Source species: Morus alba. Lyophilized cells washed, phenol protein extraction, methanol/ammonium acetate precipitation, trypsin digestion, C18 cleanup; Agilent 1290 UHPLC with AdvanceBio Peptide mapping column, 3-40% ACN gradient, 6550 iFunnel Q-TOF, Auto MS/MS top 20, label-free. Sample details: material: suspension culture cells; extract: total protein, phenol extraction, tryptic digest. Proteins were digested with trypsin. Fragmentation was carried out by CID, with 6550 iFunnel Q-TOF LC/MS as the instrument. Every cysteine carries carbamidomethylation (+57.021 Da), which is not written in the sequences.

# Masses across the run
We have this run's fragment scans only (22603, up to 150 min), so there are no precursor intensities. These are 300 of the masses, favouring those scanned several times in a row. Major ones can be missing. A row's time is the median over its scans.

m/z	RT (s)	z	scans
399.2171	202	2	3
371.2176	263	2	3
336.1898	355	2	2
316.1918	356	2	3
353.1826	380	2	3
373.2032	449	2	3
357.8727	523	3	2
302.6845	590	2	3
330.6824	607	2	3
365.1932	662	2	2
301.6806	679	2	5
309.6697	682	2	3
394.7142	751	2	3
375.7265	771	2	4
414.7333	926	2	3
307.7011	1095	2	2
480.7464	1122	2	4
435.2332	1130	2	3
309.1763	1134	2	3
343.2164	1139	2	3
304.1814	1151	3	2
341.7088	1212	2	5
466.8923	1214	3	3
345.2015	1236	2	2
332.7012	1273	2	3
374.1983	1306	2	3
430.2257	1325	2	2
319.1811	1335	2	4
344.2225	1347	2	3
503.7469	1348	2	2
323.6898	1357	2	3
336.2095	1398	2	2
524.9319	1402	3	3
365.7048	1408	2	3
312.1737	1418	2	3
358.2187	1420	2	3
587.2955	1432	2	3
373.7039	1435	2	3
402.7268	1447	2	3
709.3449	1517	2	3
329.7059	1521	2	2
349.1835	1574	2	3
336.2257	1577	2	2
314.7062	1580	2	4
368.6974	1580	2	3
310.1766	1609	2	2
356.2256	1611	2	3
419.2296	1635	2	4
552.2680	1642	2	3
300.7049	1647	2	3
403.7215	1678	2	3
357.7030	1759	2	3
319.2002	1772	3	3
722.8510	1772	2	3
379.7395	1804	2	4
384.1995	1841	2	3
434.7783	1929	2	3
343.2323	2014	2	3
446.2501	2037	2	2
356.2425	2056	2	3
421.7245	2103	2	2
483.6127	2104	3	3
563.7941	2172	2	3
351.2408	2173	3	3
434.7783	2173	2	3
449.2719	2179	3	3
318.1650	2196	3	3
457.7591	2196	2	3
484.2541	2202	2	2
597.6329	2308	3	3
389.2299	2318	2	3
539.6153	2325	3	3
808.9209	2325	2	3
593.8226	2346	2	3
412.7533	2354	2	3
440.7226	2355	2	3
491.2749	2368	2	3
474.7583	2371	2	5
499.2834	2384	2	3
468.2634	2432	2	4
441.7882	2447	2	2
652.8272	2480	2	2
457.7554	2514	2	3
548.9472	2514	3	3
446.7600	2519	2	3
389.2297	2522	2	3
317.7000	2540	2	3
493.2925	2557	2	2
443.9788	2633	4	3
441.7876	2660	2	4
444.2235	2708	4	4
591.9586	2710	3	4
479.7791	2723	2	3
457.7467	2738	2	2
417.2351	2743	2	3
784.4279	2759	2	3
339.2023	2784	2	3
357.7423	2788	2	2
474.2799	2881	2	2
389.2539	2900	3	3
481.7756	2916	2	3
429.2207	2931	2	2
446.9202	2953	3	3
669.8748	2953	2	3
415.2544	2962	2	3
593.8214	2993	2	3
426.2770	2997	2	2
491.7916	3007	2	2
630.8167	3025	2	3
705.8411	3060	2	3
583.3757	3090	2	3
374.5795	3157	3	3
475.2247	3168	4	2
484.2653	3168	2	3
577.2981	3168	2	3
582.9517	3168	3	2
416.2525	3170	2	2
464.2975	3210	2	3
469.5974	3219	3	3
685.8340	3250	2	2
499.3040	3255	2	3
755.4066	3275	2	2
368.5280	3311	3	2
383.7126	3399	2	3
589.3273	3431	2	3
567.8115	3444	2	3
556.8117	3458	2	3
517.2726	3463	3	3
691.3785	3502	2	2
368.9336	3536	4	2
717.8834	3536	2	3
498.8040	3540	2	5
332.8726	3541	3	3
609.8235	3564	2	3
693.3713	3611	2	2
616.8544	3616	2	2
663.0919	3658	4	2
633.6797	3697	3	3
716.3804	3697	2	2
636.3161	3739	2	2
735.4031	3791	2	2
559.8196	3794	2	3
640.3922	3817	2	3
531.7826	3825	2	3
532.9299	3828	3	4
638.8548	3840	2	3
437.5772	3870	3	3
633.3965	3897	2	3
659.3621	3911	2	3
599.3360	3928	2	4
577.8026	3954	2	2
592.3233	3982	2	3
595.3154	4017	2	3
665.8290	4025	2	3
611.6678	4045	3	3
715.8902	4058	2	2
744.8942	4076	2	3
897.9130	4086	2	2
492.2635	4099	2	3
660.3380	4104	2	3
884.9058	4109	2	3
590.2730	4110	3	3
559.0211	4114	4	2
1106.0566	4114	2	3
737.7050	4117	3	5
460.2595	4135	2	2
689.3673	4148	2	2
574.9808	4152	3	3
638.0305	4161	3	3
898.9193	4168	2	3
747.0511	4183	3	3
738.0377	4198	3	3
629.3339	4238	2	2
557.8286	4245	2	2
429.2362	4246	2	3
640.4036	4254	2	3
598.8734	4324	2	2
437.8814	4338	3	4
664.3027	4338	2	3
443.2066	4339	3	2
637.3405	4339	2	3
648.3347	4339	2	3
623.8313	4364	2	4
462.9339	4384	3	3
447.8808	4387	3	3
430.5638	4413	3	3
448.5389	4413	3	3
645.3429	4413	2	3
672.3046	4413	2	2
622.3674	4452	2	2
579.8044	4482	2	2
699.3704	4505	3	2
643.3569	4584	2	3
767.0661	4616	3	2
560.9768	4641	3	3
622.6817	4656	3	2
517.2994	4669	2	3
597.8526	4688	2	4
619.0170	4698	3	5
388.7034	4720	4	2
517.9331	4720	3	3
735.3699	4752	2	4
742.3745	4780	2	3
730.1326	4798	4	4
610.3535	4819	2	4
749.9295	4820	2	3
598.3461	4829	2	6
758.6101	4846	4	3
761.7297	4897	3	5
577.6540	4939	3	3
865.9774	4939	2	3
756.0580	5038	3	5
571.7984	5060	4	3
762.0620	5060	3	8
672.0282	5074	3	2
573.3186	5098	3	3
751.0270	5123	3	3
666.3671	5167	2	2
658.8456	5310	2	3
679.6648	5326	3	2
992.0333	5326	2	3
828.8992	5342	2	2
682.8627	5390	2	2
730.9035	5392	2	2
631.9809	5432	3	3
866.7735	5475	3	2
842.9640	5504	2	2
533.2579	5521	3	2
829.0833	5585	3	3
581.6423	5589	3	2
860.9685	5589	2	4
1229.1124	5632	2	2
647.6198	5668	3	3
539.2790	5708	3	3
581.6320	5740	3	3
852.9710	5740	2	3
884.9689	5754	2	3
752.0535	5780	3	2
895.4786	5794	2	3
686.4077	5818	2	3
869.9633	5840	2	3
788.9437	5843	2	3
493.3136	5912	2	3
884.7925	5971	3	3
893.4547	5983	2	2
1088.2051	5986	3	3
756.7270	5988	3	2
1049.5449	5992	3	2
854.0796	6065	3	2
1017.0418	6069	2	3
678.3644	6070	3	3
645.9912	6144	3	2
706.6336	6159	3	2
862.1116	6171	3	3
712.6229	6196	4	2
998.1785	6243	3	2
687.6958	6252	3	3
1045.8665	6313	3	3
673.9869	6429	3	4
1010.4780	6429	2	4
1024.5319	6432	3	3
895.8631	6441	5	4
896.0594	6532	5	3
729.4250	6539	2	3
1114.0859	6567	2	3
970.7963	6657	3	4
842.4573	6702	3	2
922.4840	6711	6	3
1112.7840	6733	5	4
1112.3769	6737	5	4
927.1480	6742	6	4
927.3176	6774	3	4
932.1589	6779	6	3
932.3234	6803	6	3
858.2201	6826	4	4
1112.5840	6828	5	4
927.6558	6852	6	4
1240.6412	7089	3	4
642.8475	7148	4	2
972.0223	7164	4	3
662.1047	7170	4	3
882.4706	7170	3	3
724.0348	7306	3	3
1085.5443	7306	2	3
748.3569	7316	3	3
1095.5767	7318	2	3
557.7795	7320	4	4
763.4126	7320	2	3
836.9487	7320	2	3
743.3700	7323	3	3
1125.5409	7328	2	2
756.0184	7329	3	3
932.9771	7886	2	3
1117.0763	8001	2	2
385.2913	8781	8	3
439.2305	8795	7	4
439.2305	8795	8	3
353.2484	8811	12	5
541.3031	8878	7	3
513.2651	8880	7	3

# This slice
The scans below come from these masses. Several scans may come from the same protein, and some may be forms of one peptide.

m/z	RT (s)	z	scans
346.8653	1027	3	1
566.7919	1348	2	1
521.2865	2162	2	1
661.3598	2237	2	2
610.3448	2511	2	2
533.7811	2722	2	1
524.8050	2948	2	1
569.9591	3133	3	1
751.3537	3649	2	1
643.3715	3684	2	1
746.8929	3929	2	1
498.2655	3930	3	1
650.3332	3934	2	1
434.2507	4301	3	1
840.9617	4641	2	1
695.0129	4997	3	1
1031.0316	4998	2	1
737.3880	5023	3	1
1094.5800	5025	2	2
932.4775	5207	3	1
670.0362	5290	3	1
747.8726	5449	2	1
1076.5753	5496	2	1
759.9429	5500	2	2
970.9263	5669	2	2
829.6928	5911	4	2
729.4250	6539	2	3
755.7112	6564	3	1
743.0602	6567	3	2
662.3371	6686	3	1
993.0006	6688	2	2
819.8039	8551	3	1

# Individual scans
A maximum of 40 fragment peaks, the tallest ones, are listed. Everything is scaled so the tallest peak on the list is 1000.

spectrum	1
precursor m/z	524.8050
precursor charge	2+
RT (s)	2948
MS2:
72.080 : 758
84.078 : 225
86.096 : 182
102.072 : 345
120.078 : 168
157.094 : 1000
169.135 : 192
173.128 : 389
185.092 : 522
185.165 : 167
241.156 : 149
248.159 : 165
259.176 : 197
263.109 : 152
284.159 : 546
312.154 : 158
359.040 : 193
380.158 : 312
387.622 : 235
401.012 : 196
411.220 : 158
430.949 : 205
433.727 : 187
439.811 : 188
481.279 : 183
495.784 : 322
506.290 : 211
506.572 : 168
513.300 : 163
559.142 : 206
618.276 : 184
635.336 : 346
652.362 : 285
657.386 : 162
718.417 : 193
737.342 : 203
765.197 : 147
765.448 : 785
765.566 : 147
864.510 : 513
Likeliest peptide: SPVLQIYTK
Reliability: 0.99
Protein: MPN domain-containing protein (L484_014870, W9S237, Morus notabilis)
Assigned peaks: {"248.159": "y(2)", "411.220": "y(3)", "652.362": "y(5)", "765.448": "y(6)", "864.510": "y(7)", "481.279": "y(8)^2", "185.092": "b(2)", "284.159": "b(3)", "506.290": "y(4)-18", "635.336": "y(5)-17", "157.094": "a(2)", "72.080": "V immonium", "86.096": "L/I immonium"}

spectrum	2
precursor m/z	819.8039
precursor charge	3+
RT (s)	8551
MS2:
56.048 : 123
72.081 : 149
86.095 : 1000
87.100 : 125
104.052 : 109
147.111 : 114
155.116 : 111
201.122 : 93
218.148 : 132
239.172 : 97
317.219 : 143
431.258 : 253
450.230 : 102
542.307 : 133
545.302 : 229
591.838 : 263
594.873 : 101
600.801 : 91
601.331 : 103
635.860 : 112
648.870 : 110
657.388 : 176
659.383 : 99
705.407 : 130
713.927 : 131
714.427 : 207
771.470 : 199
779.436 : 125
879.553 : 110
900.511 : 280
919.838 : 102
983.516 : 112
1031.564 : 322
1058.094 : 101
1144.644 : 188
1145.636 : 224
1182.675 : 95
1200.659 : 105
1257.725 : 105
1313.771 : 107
Likeliest peptide: IGLFGGAGVGK(+43.01)TVLIMELINNVAK
Reliability: 0.30
Protein: ATP synthase subunit beta (L484_025862, W9R2H6, Morus notabilis), if the peptide is right
Assigned peaks: {"147.111": "y(1)", "218.148": "y(2)", "317.219": "y(3)", "771.470": "y(7)", "900.511": "y(8)", "1031.564": "y(9)", "1144.644": "y(10)", "1257.725": "y(11)", "431.258": "b(4)", "545.302": "b(6)", "1200.659": "b(13)", "1313.771": "b(14)", "657.388": "b(14)^2", "713.927": "b(15)^2", "779.436": "b(16)^2", "201.122": "y(2)-17", "983.516": "b(11)-17", "542.307": "b(12)-18^2", "1182.675": "b(13)-18", "591.838": "b(13)-18^2", "648.870": "b(14)-17^2", "705.407": "b(15)-17^2", "72.081": "V immonium", "86.095": "L/I immonium", "104.052": "M immonium", "714.427": "b(15)^2 M+1"}

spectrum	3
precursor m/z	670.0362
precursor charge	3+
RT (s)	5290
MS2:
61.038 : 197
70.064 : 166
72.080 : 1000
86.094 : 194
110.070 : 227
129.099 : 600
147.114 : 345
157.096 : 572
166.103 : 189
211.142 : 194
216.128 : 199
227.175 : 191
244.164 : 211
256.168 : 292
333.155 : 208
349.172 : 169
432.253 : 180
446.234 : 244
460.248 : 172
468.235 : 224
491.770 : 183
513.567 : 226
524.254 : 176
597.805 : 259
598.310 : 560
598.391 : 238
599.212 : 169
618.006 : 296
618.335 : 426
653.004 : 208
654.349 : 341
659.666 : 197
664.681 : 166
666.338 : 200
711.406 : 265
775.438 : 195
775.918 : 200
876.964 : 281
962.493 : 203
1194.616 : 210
Likeliest peptide: GVVGFQLLPN(+0.98)GNIVLHDSK
Reliability: 0.75
Protein: Epidermis-specific secreted glycoprotein EP1 (L484_018658, W9S9U6, Morus notabilis), if the peptide is right
Assigned peaks: {"147.114": "y(1)", "349.172": "y(3)", "491.770": "y(9)^2", "1194.616": "y(11)", "597.805": "y(11)^2", "654.349": "y(12)^2", "876.964": "y(16)^2", "618.006": "y(17)^3", "157.096": "b(2)", "256.168": "b(3)", "460.248": "b(5)", "211.142": "internal-LP", "227.175": "internal-LL", "333.155": "internal-GFQ", "70.064": "P immonium", "72.080": "V immonium", "86.094": "L/I immonium", "110.070": "H immonium", "618.335": "y(17)^3 M+1"}

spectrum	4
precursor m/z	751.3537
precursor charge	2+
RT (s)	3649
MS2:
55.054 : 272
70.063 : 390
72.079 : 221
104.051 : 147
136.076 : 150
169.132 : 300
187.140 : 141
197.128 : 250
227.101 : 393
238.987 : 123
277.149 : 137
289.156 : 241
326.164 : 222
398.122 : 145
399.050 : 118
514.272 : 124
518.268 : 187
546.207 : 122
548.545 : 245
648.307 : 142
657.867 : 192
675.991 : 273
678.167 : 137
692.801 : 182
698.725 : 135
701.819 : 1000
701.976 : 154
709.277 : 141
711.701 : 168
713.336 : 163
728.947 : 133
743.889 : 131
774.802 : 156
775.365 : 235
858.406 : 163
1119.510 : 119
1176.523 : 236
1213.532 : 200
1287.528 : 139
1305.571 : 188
Likeliest peptide: VPEGFDYELYNR
Reliability: 0.90
Protein: UDP-arabinopyranose mutase (L484_007366, W9QXM6, Morus notabilis)
Assigned peaks: {"289.156": "y(2)", "1119.510": "y(8)", "1176.523": "y(9)", "1305.571": "y(10)", "701.819": "y(11)^2", "197.128": "b(2)", "1213.532": "b(10)", "692.801": "y(11)-18^2", "169.132": "a(2)", "227.101": "internal-PE", "709.277": "internal-PEGFDY", "70.063": "P immonium", "72.079": "V immonium", "136.076": "Y immonium"}

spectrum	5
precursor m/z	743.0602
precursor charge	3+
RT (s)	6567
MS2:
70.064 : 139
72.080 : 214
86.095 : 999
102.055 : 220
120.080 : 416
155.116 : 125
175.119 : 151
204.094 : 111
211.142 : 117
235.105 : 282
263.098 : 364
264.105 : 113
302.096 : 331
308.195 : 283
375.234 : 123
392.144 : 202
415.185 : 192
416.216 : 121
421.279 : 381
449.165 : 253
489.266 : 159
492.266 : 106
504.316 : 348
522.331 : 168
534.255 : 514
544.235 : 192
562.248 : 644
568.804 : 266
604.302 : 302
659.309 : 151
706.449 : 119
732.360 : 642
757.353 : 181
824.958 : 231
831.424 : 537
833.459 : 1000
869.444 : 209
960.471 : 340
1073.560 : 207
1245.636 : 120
Likeliest peptide: FDEGLPPILTALEVQDNSIR
Reliability: 0.99
Protein: ATP synthase subunit beta (L484_025862, W9R2H6, Morus notabilis)
Assigned peaks: {"175.119": "y(1)", "375.234": "y(3)", "604.302": "y(5)", "732.360": "y(6)", "831.424": "y(7)", "416.216": "y(7)^2", "960.471": "y(8)", "1073.560": "y(9)", "1245.636": "y(11)", "833.459": "y(15)^2", "263.098": "b(2)", "392.144": "b(3)", "449.165": "b(4)", "562.248": "b(5)", "659.309": "b(6)", "869.444": "b(8)", "544.235": "b(5)-18", "235.105": "a(2)", "534.255": "a(5)", "211.142": "internal-LP", "302.096": "internal-DEG", "308.195": "internal-LPP", "421.279": "internal-LPPI", "522.331": "internal-PPILT", "70.064": "P immonium", "72.080": "V immonium", "86.095": "L/I immonium", "102.055": "E immonium", "120.080": "F immonium"}

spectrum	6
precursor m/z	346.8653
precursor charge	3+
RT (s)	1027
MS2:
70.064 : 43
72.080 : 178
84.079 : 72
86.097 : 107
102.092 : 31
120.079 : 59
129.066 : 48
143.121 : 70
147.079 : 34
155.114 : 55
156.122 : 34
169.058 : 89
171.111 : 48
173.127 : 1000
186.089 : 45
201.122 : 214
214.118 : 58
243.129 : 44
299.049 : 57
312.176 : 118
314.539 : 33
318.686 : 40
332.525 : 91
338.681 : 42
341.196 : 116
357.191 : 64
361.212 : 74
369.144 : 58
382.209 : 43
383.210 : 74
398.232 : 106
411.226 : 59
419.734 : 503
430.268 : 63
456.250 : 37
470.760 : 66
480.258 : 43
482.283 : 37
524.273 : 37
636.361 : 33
Likeliest peptide: SLGQK(+43.01)VAHR
Reliability: 0.85
Protein: Catalase (A0A6G8IRL7, Morus alba)
Assigned peaks: {"312.176": "y(2)", "383.210": "y(3)", "482.283": "y(4)", "419.734": "y(7)^2", "201.122": "b(2)", "636.361": "y(5)-17", "318.686": "y(5)-17^2", "411.226": "y(7)-17^2", "173.127": "a(2)", "171.111": "internal-LG", "72.080": "V immonium", "86.097": "L/I immonium"}

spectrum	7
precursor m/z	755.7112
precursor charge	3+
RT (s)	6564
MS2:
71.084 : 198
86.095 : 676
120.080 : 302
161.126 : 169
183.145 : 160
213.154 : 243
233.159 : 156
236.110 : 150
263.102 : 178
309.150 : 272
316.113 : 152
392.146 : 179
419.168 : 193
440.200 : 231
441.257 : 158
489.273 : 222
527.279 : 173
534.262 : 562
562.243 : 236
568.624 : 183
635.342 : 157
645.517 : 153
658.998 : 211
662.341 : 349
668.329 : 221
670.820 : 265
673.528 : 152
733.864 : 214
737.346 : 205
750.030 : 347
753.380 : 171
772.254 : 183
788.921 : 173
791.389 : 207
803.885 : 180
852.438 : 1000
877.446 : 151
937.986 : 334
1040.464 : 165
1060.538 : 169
Likeliest peptide: no reliable match

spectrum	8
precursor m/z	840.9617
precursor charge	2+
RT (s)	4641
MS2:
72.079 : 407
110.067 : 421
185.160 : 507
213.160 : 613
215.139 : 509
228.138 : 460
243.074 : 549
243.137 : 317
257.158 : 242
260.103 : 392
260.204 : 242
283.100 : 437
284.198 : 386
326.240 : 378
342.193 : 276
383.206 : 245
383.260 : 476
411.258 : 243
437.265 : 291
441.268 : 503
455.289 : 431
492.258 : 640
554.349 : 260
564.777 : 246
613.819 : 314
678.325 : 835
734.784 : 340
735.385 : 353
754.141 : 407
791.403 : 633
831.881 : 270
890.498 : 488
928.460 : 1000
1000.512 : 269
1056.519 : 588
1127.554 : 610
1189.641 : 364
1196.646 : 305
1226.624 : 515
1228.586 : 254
Likeliest peptide: LVLEVAQHLGESMVR
Reliability: 0.99
Protein: ATP synthase subunit beta (L484_025862, W9R2H6, Morus notabilis)
Assigned peaks: {"492.258": "y(4)", "678.325": "y(6)", "791.403": "y(7)", "928.460": "y(8)", "1056.519": "y(9)", "1127.554": "y(10)", "1226.624": "y(11)", "613.819": "y(11)^2", "213.160": "b(2)", "326.240": "b(3)", "455.289": "b(4)", "554.349": "b(5)", "890.498": "b(8)", "1189.641": "b(11)", "257.158": "y(2)-17", "437.265": "b(4)-18", "441.268": "internal-VLEV", "72.079": "V immonium"}

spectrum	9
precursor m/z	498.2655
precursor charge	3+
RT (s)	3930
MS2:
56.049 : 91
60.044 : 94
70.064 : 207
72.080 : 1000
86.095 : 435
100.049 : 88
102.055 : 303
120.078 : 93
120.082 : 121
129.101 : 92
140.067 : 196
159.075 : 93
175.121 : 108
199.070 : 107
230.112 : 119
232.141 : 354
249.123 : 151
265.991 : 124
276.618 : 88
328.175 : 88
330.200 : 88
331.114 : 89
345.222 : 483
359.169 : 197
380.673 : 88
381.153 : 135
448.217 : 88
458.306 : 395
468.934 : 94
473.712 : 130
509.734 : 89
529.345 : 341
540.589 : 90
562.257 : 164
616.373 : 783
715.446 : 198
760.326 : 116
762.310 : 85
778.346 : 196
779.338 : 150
Likeliest peptide: FTQANSEVSALLGR
Reliability: 0.99
Protein: ATP synthase subunit beta (L484_025862, W9R2H6, Morus notabilis)
Assigned peaks: {"175.121": "y(1)", "232.141": "y(2)", "345.222": "y(3)", "458.306": "y(4)", "529.345": "y(5)", "616.373": "y(6)", "715.446": "y(7)", "249.123": "b(2)", "448.217": "b(4)", "562.257": "b(5)", "778.346": "b(7)", "359.169": "b(3)-18", "760.326": "b(7)-18", "159.075": "internal-SA", "230.112": "internal-TQ", "60.044": "S immonium", "72.080": "V immonium", "86.095": "L/I immonium", "102.055": "E immonium", "120.082": "F immonium"}

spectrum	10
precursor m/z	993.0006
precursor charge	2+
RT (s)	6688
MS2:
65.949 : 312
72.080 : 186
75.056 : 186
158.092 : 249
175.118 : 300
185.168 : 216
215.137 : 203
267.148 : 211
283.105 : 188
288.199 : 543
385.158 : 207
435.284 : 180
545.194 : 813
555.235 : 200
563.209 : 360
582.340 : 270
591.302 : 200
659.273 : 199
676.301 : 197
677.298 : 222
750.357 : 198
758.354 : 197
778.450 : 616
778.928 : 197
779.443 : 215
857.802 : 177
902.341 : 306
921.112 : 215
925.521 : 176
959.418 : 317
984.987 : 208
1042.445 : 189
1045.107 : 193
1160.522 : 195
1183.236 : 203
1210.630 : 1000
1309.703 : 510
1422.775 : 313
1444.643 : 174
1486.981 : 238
Likeliest peptide: EGNFDIVGNNFPVFFIR
Reliability: 0.65
Also possible: EGNFDLVGNNFPVFFIR, 0.30
The I/L forms fit the peaks equally well.
Protein: Catalase (A0A6G8IRL7, Morus alba)
Assigned peaks, taking the likeliest candidate: {"175.118": "y(1)", "288.199": "y(2)", "582.340": "y(4)", "778.450": "y(6)", "925.521": "y(7)", "1210.630": "y(10)", "1309.703": "y(11)", "1422.775": "y(12)", "563.209": "b(5)", "676.301": "b(6)", "158.092": "y(1)-17", "283.105": "b(3)-18", "545.194": "b(5)-18", "659.273": "b(6)-17", "1042.445": "b(10)-18", "72.080": "V immonium"}

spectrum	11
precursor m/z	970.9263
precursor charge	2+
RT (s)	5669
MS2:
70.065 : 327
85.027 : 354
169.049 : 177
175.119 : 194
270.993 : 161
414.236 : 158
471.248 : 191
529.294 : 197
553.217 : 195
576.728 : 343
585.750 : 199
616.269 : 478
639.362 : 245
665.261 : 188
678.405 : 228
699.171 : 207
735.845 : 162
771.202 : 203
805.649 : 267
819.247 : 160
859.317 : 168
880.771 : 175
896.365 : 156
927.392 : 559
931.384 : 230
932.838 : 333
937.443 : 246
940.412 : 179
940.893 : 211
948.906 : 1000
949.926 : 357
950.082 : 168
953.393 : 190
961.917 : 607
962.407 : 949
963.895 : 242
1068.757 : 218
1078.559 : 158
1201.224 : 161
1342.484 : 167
Likeliest peptide: unknown

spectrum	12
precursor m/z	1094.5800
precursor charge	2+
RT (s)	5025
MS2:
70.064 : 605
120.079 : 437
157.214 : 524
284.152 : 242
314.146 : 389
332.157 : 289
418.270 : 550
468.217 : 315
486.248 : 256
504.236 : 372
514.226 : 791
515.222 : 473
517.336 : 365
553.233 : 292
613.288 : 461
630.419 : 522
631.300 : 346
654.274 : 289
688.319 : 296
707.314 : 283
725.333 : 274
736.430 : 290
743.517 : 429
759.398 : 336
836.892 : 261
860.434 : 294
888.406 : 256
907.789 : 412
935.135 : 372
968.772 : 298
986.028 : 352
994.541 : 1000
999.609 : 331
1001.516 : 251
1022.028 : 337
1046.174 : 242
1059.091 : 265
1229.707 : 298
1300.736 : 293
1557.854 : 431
Likeliest peptide: EAPSFVEQATEQQILVTGIK
Reliability: 0.90
Protein: ATP synthase subunit beta (L484_025862, W9R2H6, Morus notabilis)
Assigned peaks: {"418.270": "y(4)", "517.336": "y(5)", "630.419": "y(6)", "743.517": "y(7)", "999.609": "y(9)", "1229.707": "y(11)", "1300.736": "y(12)", "1557.854": "y(14)", "994.541": "y(18)^2", "631.300": "b(6)", "888.406": "b(8)", "986.028": "y(18)-17^2", "514.226": "b(5)-18", "613.288": "b(6)-18", "70.064": "P immonium", "120.079": "F immonium"}

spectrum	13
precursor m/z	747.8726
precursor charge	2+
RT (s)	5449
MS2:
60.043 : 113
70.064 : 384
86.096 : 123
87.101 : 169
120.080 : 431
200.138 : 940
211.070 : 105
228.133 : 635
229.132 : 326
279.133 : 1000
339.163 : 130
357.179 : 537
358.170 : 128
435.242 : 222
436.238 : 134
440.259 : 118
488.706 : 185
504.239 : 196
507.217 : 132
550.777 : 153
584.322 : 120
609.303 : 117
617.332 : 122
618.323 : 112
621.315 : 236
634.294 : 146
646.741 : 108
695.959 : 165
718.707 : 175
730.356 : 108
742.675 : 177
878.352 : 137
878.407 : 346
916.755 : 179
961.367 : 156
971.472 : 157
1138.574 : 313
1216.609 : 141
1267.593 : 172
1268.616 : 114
Likeliest peptide: NLEFLEQWRPY
Reliability: 0.99
Protein: UDP-arabinopyranose mutase (L484_007366, W9QXM6, Morus notabilis)
Assigned peaks: {"279.133": "y(2)", "435.242": "y(3)", "621.315": "y(4)", "878.407": "y(6)", "1138.574": "y(8)", "1267.593": "y(9)", "228.133": "b(2)", "357.179": "b(3)", "504.239": "b(4)", "617.332": "b(5)", "1216.609": "b(9)", "339.163": "b(3)-18", "200.138": "a(2)", "70.064": "P immonium", "86.096": "L/I immonium", "120.080": "F immonium"}

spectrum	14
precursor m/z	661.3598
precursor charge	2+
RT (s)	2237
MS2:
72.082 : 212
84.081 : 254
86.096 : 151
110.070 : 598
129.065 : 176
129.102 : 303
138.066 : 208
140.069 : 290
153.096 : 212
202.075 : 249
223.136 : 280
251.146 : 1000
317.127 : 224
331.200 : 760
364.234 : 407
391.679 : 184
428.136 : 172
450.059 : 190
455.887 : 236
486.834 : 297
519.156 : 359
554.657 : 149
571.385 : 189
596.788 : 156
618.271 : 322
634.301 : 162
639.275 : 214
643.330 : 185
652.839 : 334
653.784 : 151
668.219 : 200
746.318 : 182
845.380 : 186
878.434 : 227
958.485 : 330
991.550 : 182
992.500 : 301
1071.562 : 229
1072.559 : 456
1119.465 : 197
Likeliest peptide: HLIIVQDGDPSK
Reliability: 0.70
Protein: UDP-arabinopyranose mutase (L484_007366, W9QXM6, Morus notabilis), if the peptide is right
Assigned peaks: {"331.200": "y(3)", "618.271": "y(6)", "746.318": "y(7)", "958.485": "y(9)", "1071.562": "y(10)", "251.146": "b(2)", "364.234": "b(3)", "129.102": "y(1)-18", "652.839": "precursor-17^2", "72.082": "V immonium", "84.081": "K-17 immonium", "86.096": "L/I immonium", "110.070": "H immonium"}

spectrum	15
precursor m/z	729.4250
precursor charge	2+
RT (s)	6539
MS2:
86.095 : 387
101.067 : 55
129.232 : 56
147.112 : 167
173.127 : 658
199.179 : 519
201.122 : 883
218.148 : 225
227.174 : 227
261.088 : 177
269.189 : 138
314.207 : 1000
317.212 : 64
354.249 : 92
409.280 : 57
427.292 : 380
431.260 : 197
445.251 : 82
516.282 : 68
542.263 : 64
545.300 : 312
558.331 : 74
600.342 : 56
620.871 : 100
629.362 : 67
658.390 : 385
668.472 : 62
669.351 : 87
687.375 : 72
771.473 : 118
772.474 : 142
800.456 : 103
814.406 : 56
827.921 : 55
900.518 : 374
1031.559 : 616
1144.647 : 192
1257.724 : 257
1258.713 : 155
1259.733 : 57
Likeliest peptide: TVLIMELINNVAK
Reliability: 0.99
Protein: ATP synthase subunit beta (L484_025862, W9R2H6, Morus notabilis)
Assigned peaks: {"147.112": "y(1)", "218.148": "y(2)", "317.212": "y(3)", "431.260": "y(4)", "545.300": "y(5)", "658.390": "y(6)", "771.473": "y(7)", "900.518": "y(8)", "1031.559": "y(9)", "516.282": "y(9)^2", "1144.647": "y(10)", "1257.724": "y(11)", "629.362": "y(11)^2", "201.122": "b(2)", "314.207": "b(3)", "427.292": "b(4)", "558.331": "b(5)", "687.375": "b(6)", "800.456": "b(7)", "409.280": "b(4)-18", "669.351": "b(6)-18", "173.127": "a(2)", "199.179": "internal-LI-28", "227.174": "internal-LI", "261.088": "internal-ME", "86.095": "L/I immonium"}

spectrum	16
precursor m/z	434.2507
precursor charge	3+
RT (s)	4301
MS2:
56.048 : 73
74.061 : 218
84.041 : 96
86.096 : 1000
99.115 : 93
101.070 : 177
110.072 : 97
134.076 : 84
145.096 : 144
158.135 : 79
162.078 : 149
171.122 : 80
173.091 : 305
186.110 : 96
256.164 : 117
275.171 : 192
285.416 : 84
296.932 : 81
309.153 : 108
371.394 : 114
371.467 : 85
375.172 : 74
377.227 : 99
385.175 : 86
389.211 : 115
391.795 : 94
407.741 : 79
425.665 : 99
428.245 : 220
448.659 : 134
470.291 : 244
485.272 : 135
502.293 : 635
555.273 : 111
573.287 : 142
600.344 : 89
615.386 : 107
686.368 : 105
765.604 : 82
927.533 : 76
Likeliest peptide: TAIAIDTILNQK
Reliability: 0.90
Protein: ATP synthase subunit alpha (atp1, A0A411GRW3, Morus notabilis)
Assigned peaks: {"74.061": "y(1)^2", "275.171": "y(2)", "389.211": "y(3)", "502.293": "y(4)", "615.386": "y(5)", "600.344": "y(11)^2", "173.091": "b(2)", "470.291": "b(5)", "686.368": "b(7)", "485.272": "y(4)-17", "145.096": "a(2)", "428.245": "precursor-18^3", "256.164": "internal-AIA", "86.096": "L/I immonium", "101.070": "Q immonium"}

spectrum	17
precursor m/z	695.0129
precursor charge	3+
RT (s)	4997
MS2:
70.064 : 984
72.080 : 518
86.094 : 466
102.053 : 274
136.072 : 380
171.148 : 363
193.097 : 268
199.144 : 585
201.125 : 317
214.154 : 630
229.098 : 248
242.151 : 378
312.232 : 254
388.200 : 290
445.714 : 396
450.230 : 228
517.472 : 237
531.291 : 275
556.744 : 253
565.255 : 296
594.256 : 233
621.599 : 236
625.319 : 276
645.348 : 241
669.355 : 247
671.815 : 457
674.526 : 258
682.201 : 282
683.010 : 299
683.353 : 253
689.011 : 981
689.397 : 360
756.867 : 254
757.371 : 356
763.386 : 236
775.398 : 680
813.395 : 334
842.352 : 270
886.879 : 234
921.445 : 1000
Likeliest peptide: none found

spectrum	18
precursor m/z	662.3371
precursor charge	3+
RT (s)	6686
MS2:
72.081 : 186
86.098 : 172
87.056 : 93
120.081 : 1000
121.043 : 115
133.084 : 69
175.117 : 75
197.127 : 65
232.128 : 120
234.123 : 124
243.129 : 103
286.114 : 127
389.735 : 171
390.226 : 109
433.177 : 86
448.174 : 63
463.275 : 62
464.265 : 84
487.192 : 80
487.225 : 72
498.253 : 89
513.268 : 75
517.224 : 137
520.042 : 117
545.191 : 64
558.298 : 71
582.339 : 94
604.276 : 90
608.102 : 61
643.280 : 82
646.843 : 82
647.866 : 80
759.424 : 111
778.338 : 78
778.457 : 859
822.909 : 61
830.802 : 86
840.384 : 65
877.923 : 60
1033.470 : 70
Likeliest peptide: EGNFDIVGNNFPVFFIR
Reliability: 0.60
Also possible: EGNFDLVGNNFPVFFIR, 0.30
The I/L forms fit the peaks equally well.
Protein: Catalase (A0A6G8IRL7, Morus alba)
Assigned peaks, taking the likeliest candidate: {"175.117": "y(1)", "582.339": "y(4)", "778.457": "y(6)", "389.735": "y(6)^2", "463.275": "y(7)^2", "448.174": "b(4)", "646.843": "y(11)-17^2", "545.191": "b(5)-18", "197.127": "internal-PV", "286.114": "internal-GNN", "72.081": "V immonium", "86.098": "L/I immonium", "87.056": "N immonium", "120.081": "F immonium"}

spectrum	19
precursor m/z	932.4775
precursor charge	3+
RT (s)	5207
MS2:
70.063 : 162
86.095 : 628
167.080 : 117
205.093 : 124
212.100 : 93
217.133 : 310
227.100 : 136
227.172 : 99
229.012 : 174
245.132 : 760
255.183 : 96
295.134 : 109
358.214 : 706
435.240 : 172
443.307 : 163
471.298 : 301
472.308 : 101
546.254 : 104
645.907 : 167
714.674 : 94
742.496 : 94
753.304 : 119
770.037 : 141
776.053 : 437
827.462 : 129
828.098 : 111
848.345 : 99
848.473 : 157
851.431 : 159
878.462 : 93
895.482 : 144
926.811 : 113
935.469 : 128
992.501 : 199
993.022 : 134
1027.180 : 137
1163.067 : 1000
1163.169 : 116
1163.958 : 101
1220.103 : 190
Likeliest peptide: IMLLPEDNPNATHIMIATGTGVAPYR
Reliability: 0.60
Protein: Ferredoxin--NADP reductase, chloroplastic (L484_026009, W9R7S9, Morus notabilis), if the peptide is right
Assigned peaks: {"435.240": "y(3)", "992.501": "y(10)", "935.469": "y(18)^2", "1163.067": "y(22)^2", "245.132": "b(2)", "358.214": "b(3)", "471.298": "b(4)", "878.462": "y(17)-17^2", "217.133": "a(2)", "926.811": "precursor-17^3", "227.100": "internal-PE", "70.063": "P immonium", "86.095": "L/I immonium"}

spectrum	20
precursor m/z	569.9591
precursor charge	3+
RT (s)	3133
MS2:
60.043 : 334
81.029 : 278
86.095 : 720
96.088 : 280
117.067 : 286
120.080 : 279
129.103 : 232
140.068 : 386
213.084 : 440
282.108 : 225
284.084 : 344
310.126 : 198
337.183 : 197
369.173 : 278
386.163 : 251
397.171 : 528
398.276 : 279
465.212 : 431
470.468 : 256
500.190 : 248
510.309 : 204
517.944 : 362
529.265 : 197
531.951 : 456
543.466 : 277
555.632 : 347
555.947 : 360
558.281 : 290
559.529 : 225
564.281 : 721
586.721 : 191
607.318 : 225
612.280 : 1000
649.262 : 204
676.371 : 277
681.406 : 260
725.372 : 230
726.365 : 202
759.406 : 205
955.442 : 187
Likeliest peptide: DPSGK(+43.01)EINALEQHVK
Reliability: 0.30
Protein: UDP-arabinopyranose mutase (L484_007366, W9QXM6, Morus notabilis), if the peptide is right
Assigned peaks: {"676.371": "y(11)^2", "213.084": "b(2)", "955.442": "b(9)", "129.103": "y(1)-18", "282.108": "b(3)-18", "564.281": "precursor-17^3", "60.043": "S immonium", "86.095": "L/I immonium"}

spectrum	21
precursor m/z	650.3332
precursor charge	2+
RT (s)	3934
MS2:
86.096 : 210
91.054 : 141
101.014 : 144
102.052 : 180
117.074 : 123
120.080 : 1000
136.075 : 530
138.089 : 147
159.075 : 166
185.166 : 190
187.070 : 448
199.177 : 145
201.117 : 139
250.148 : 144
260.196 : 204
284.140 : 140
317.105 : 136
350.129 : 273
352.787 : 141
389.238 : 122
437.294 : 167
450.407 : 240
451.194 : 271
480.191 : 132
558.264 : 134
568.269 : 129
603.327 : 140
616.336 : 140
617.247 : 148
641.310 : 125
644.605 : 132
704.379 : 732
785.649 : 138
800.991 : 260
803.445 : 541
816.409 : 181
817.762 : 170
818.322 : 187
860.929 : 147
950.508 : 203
Likeliest peptide: EGYFVTVDIEK
Reliability: 0.90
Protein: DnaJ protein ERDJ3B (L484_001909, W9QYW2, Morus notabilis)
Assigned peaks: {"389.238": "y(3)", "603.327": "y(5)", "704.379": "y(6)", "803.445": "y(7)", "950.508": "y(8)", "187.070": "b(2)", "350.129": "b(3)", "102.052": "a(1)", "159.075": "a(2)", "641.310": "precursor-18^2", "86.096": "L/I immonium", "120.080": "F immonium", "136.075": "Y immonium"}

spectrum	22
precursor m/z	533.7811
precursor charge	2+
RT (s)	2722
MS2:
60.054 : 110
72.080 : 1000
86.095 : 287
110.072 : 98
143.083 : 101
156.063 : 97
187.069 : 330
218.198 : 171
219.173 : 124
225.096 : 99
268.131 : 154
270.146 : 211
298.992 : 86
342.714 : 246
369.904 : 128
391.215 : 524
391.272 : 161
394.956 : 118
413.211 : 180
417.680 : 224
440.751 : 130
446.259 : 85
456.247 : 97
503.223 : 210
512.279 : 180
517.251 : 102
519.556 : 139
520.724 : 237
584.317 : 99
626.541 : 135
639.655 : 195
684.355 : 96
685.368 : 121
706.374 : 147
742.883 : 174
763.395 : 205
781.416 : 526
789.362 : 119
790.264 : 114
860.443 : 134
Likeliest peptide: EGVPTAVSHGL
Reliability: 0.99
Protein: UDP-arabinopyranose mutase (L484_007366, W9QXM6, Morus notabilis)
Assigned peaks: {"413.211": "y(4)", "512.279": "y(5)", "684.355": "y(7)", "781.416": "y(8)", "391.215": "y(8)^2", "440.751": "y(9)^2", "187.069": "b(2)", "763.395": "y(8)-18", "268.131": "b(3)-18", "225.096": "internal-SH", "72.080": "V immonium", "86.095": "L/I immonium", "110.072": "H immonium"}

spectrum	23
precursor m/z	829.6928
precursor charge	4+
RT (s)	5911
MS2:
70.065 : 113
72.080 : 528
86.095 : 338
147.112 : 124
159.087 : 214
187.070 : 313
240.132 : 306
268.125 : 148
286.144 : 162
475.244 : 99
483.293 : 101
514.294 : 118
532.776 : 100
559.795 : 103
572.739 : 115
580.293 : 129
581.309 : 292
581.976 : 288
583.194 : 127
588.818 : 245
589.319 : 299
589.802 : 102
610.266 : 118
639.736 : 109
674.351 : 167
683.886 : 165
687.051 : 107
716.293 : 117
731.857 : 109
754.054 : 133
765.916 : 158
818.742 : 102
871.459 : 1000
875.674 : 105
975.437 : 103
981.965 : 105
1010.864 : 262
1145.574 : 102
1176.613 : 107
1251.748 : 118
Likeliest peptide: EGVPTAVSHGLWLNIPDYDAPTQLVKPLER
Reliability: 0.60
Protein: UDP-arabinopyranose mutase (L484_007366, W9QXM6, Morus notabilis), if the peptide is right
Assigned peaks: {"514.294": "y(4)", "1251.748": "y(11)", "683.886": "y(12)^2", "871.459": "y(15)^2", "581.309": "y(15)^3", "1010.864": "y(27)^3", "187.070": "b(2)", "286.144": "b(3)", "674.351": "b(13)^2", "483.293": "y(8)-17^2", "268.125": "b(3)-18", "70.065": "P immonium", "72.080": "V immonium", "86.095": "L/I immonium"}

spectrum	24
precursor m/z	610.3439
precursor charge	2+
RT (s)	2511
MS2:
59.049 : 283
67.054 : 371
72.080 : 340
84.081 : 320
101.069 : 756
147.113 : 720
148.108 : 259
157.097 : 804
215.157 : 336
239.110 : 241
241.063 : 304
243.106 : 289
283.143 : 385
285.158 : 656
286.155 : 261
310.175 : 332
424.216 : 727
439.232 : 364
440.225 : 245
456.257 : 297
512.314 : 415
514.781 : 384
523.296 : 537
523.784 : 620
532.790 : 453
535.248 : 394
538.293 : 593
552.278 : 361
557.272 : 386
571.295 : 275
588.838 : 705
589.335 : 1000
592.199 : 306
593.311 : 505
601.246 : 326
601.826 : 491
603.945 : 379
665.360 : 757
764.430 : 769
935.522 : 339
Likeliest peptide: GVQK(+43.01)VLQNYK
Reliability: 0.90
Protein: ATP synthase subunit beta (L484_025862, W9R2H6, Morus notabilis)
Assigned peaks: {"147.113": "y(1)", "310.175": "y(2)", "424.216": "y(3)", "552.278": "y(4)", "665.360": "y(5)", "764.430": "y(6)", "935.522": "y(7)", "157.097": "b(2)", "285.158": "b(3)", "456.257": "b(4)", "535.248": "y(4)-17", "523.784": "y(8)-17^2", "439.232": "b(4)-17", "538.293": "b(5)-17", "601.826": "precursor-17^2", "243.106": "internal-QN", "512.314": "internal-QK(+43.01)VL", "72.080": "V immonium", "84.081": "K-17 immonium"}

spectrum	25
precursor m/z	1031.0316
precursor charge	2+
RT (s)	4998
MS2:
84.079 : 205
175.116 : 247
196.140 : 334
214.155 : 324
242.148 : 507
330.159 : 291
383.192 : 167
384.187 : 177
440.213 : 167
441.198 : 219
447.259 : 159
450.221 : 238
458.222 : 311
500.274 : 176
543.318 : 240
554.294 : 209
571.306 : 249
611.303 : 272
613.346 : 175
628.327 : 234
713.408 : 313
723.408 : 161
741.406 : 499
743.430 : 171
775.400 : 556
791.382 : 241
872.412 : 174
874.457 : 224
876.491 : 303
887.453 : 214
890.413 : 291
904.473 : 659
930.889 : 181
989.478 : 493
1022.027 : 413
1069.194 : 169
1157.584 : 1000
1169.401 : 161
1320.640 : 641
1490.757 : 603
Likeliest peptide: QISELGIYPAVDPLDSTSR
Reliability: 0.99
Protein: ATP synthase subunit beta (L484_025862, W9R2H6, Morus notabilis)
Assigned peaks: {"175.116": "y(1)", "775.400": "y(7)", "890.413": "y(8)", "989.478": "y(9)", "1157.584": "y(11)", "1320.640": "y(12)", "1490.757": "y(14)", "242.148": "b(2)", "458.222": "b(4)", "571.306": "b(5)", "628.327": "b(6)", "741.406": "b(7)", "904.473": "b(8)", "872.412": "y(8)-18", "440.213": "b(4)-18", "441.198": "b(4)-17", "611.303": "b(6)-17", "723.408": "b(7)-18", "887.453": "b(8)-17", "214.155": "a(2)", "1022.027": "precursor-18^2", "383.192": "internal-PAVD", "447.259": "internal-LGIY"}

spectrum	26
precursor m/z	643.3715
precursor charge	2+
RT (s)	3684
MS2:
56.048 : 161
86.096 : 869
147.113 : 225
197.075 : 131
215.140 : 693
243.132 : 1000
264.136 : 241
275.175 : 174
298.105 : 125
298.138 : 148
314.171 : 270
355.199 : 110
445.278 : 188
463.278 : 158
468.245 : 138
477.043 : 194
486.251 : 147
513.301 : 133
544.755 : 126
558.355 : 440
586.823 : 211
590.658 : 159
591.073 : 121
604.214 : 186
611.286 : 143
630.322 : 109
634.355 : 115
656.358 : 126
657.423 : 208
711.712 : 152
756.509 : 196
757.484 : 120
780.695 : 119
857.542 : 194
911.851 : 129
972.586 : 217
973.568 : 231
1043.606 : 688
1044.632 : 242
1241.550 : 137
Likeliest peptide: IEADTVVIGIGAK
Reliability: 0.99
Protein: monodehydroascorbate reductase (NADH) (L484_024220, W9QH91, Morus notabilis)
Assigned peaks: {"147.113": "y(1)", "275.175": "y(3)", "445.278": "y(5)", "558.355": "y(6)", "657.423": "y(7)", "756.509": "y(8)", "857.542": "y(9)", "972.586": "y(10)", "1043.606": "y(11)", "586.823": "y(12)^2", "243.132": "b(2)", "314.171": "b(3)", "513.301": "y(11)-18^2", "215.140": "a(2)", "634.355": "precursor-18^2", "86.096": "L/I immonium"}

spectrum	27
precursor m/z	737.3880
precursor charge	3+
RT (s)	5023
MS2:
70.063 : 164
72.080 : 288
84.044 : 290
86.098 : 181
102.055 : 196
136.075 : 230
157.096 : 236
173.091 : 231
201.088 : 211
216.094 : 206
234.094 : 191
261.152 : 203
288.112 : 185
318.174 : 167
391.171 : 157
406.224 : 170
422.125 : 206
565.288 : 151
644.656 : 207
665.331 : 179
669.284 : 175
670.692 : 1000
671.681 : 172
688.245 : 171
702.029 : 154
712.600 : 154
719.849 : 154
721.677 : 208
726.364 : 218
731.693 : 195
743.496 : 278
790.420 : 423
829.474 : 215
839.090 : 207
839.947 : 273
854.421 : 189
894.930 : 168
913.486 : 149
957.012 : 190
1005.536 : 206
Likeliest peptide: no confident match

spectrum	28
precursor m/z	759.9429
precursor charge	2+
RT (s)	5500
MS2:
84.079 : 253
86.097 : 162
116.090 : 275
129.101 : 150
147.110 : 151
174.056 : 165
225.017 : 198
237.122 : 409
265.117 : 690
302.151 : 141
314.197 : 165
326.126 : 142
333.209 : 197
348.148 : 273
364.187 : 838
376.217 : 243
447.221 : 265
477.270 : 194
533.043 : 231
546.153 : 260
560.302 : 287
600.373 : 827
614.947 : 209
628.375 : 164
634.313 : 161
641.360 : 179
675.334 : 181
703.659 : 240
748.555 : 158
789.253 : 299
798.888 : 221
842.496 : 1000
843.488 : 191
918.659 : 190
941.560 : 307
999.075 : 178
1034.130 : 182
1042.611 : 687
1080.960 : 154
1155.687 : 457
Likeliest peptide: none found

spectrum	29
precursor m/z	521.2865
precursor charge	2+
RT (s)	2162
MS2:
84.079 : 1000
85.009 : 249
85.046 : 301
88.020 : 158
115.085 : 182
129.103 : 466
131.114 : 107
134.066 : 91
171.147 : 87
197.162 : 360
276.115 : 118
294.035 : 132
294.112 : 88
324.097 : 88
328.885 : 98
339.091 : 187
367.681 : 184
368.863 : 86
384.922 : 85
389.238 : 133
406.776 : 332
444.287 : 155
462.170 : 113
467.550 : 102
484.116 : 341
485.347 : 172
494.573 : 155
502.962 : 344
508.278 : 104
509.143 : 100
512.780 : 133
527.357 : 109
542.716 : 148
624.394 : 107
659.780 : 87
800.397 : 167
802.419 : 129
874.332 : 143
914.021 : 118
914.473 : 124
Likeliest peptide: not identified

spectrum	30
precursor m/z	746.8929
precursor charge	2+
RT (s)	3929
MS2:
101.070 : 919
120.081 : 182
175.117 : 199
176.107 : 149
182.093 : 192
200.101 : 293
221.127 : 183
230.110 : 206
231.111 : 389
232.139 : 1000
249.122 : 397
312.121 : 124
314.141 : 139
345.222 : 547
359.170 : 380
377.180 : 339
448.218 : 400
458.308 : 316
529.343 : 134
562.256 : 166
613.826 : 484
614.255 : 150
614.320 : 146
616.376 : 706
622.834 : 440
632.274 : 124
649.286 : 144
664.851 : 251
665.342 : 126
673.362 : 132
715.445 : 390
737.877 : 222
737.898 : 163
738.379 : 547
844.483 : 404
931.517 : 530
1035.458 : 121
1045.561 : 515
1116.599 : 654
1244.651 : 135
The same neutral mass as scan 9, in a different charge state and at about the same time. Shared peaks include scan 9's b(5), y(1), y(2), y(3), y(4), y(5), y(6) and y(7).
Likeliest peptide: FTQANSEVSALLGR
Reliability: 0.99
Protein: ATP synthase subunit beta (L484_025862, W9R2H6, Morus notabilis)
Assigned peaks: {"175.117": "y(1)", "232.139": "y(2)", "345.222": "y(3)", "458.308": "y(4)", "529.343": "y(5)", "616.376": "y(6)", "715.445": "y(7)", "844.483": "y(8)", "931.517": "y(9)", "1045.561": "y(10)", "1116.599": "y(11)", "1244.651": "y(12)", "622.834": "y(12)^2", "673.362": "y(13)^2", "249.122": "b(2)", "377.180": "b(3)", "448.218": "b(4)", "562.256": "b(5)", "649.286": "b(6)", "1035.458": "b(10)", "613.826": "y(12)-18^2", "614.320": "y(12)-17^2", "664.851": "y(13)-17^2", "231.111": "b(2)-18", "359.170": "b(3)-18", "632.274": "b(6)-17", "221.127": "a(2)", "737.877": "precursor-18^2", "738.379": "precursor-17^2", "200.101": "internal-QA", "230.110": "internal-TQ", "101.070": "Q immonium", "120.081": "F immonium"}

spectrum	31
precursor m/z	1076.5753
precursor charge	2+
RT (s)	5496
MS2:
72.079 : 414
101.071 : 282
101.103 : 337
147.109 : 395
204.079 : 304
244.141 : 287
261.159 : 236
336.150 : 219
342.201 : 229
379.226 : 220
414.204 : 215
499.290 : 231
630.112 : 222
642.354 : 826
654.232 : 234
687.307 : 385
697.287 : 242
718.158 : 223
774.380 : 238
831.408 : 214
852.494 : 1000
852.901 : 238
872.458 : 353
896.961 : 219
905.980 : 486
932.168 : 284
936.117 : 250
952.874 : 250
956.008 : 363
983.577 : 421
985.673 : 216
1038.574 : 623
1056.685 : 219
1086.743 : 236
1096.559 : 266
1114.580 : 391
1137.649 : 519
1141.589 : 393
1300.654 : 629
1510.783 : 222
Likeliest peptide: EIVQGPYEVVWPLPANVNK
Reliability: 0.90
Protein: SHSP domain-containing protein (L484_020098, W9RLQ2, Morus notabilis)
Assigned peaks: {"261.159": "y(2)", "642.354": "y(6)", "852.494": "y(8)", "1038.574": "y(9)", "1137.649": "y(10)", "905.980": "y(16)^2", "342.201": "b(3)", "1114.580": "b(10)", "1300.654": "b(11)", "1510.783": "b(13)", "896.961": "y(16)-18^2", "1096.559": "b(10)-18", "774.380": "internal-PYEVVW", "72.079": "V immonium", "101.071": "Q immonium"}

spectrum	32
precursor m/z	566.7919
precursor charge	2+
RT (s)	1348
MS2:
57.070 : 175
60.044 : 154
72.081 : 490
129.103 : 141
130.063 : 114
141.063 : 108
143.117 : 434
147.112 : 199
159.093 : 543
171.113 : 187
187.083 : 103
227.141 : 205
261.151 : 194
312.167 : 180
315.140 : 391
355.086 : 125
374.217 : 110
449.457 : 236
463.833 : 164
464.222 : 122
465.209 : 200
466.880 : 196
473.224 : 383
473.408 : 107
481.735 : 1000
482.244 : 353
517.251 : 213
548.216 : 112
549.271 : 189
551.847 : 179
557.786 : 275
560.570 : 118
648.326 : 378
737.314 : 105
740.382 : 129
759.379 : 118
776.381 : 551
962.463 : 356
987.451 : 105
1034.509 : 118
Likeliest peptide: VAWQTNTANK
Reliability: 0.99
Protein: Epidermis-specific secreted glycoprotein EP1 (L484_018658, W9S9U6, Morus notabilis)
Assigned peaks: {"147.112": "y(1)", "261.151": "y(2)", "648.326": "y(6)", "776.381": "y(7)", "962.463": "y(8)", "481.735": "y(8)^2", "517.251": "y(9)^2", "171.113": "b(2)", "473.224": "y(8)-17^2", "143.117": "a(2)", "557.786": "precursor-18^2", "72.081": "V immonium", "159.093": "W immonium"}

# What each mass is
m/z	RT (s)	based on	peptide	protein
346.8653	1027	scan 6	SLGQK(+43.01)VAHR	Catalase (A0A6G8IRL7)
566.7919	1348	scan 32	VAWQTNTANK	Epidermis-specific secreted glycoprotein EP1 (W9S9U6)
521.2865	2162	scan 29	no label	-
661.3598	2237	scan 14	HLIIVQDGDPSK (uncertain)	UDP-arabinopyranose mutase (W9QXM6), if the peptide is right
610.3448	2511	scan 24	GVQK(+43.01)VLQNYK	ATP synthase subunit beta (W9R2H6)
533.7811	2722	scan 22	EGVPTAVSHGL	UDP-arabinopyranose mutase (W9QXM6)
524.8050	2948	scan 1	SPVLQIYTK	MPN domain-containing protein (W9S237)
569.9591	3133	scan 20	DPSGK(+43.01)EINALEQHVK (only a guess)	UDP-arabinopyranose mutase (W9QXM6), if the peptide is right
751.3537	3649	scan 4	VPEGFDYELYNR	UDP-arabinopyranose mutase (W9QXM6)
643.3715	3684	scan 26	IEADTVVIGIGAK	monodehydroascorbate reductase (NADH) (W9QH91)
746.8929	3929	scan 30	FTQANSEVSALLGR	ATP synthase subunit beta (W9R2H6)
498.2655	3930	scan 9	FTQANSEVSALLGR	ATP synthase subunit beta (W9R2H6)
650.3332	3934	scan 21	EGYFVTVDIEK	DnaJ protein ERDJ3B (W9QYW2)
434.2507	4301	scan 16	TAIAIDTILNQK	atp1
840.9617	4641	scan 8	LVLEVAQHLGESMVR	ATP synthase subunit beta (W9R2H6)
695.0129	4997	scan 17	no label	-
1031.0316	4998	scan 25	QISELGIYPAVDPLDSTSR	ATP synthase subunit beta (W9R2H6)
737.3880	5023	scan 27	no label	-
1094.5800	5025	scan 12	EAPSFVEQATEQQILVTGIK	ATP synthase subunit beta (W9R2H6)
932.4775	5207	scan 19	IMLLPEDNPNATHIMIATGTGVAPYR (uncertain)	Ferredoxin--NADP reductase, chloroplastic (W9R7S9), if the peptide is right
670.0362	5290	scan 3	GVVGFQLLPN(+0.98)GNIVLHDSK (uncertain)	Epidermis-specific secreted glycoprotein EP1 (W9S9U6), if the peptide is right
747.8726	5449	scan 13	NLEFLEQWRPY	UDP-arabinopyranose mutase (W9QXM6)
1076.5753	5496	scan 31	EIVQGPYEVVWPLPANVNK	SHSP domain-containing protein (W9RLQ2)
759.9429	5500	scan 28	no label	-
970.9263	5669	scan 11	no label	-
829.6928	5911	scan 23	EGVPTAVSHGLWLNIPDYDAPTQLVKPLER (uncertain)	UDP-arabinopyranose mutase (W9QXM6), if the peptide is right
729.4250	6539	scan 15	TVLIMELINNVAK	ATP synthase subunit beta (W9R2H6)
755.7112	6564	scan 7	no label	-
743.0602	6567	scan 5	FDEGLPPILTALEVQDNSIR	ATP synthase subunit beta (W9R2H6)
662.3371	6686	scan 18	EGNFDIVGNNFPVFFIR (I or L uncertain)	Catalase (A0A6G8IRL7)
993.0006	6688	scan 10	EGNFDIVGNNFPVFFIR (I or L uncertain)	Catalase (A0A6G8IRL7)
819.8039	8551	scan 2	IGLFGGAGVGK(+43.01)TVLIMELINNVAK (only a guess)	ATP synthase subunit beta (W9R2H6), if the peptide is right

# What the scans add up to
- Scans 4, 13 and 22: 3 peptides of UDP-arabinopyranose mutase (L484_007366, W9QXM6, Morus notabilis). These scans cover residues 25-35, 55-66 and 160-170 of its 365 residues. Scans 14, 20 and 23 may belong here too.
- Scans 5, 8, 9, 12, 15, 24, 25 and 30: 7 peptides of ATP synthase subunit beta (L484_025862, W9R2H6, Morus notabilis). These scans cover residues 99-133, 193-212, 237-249, 337-350, 414-432 and 449-458 of its 555 residues. Scan 2 may belong here too.
- Scans 6, 10 and 18: 2 peptides of Catalase (A0A6G8IRL7, Morus alba). These scans cover residues 130-146 and 477-485 of its 492 residues.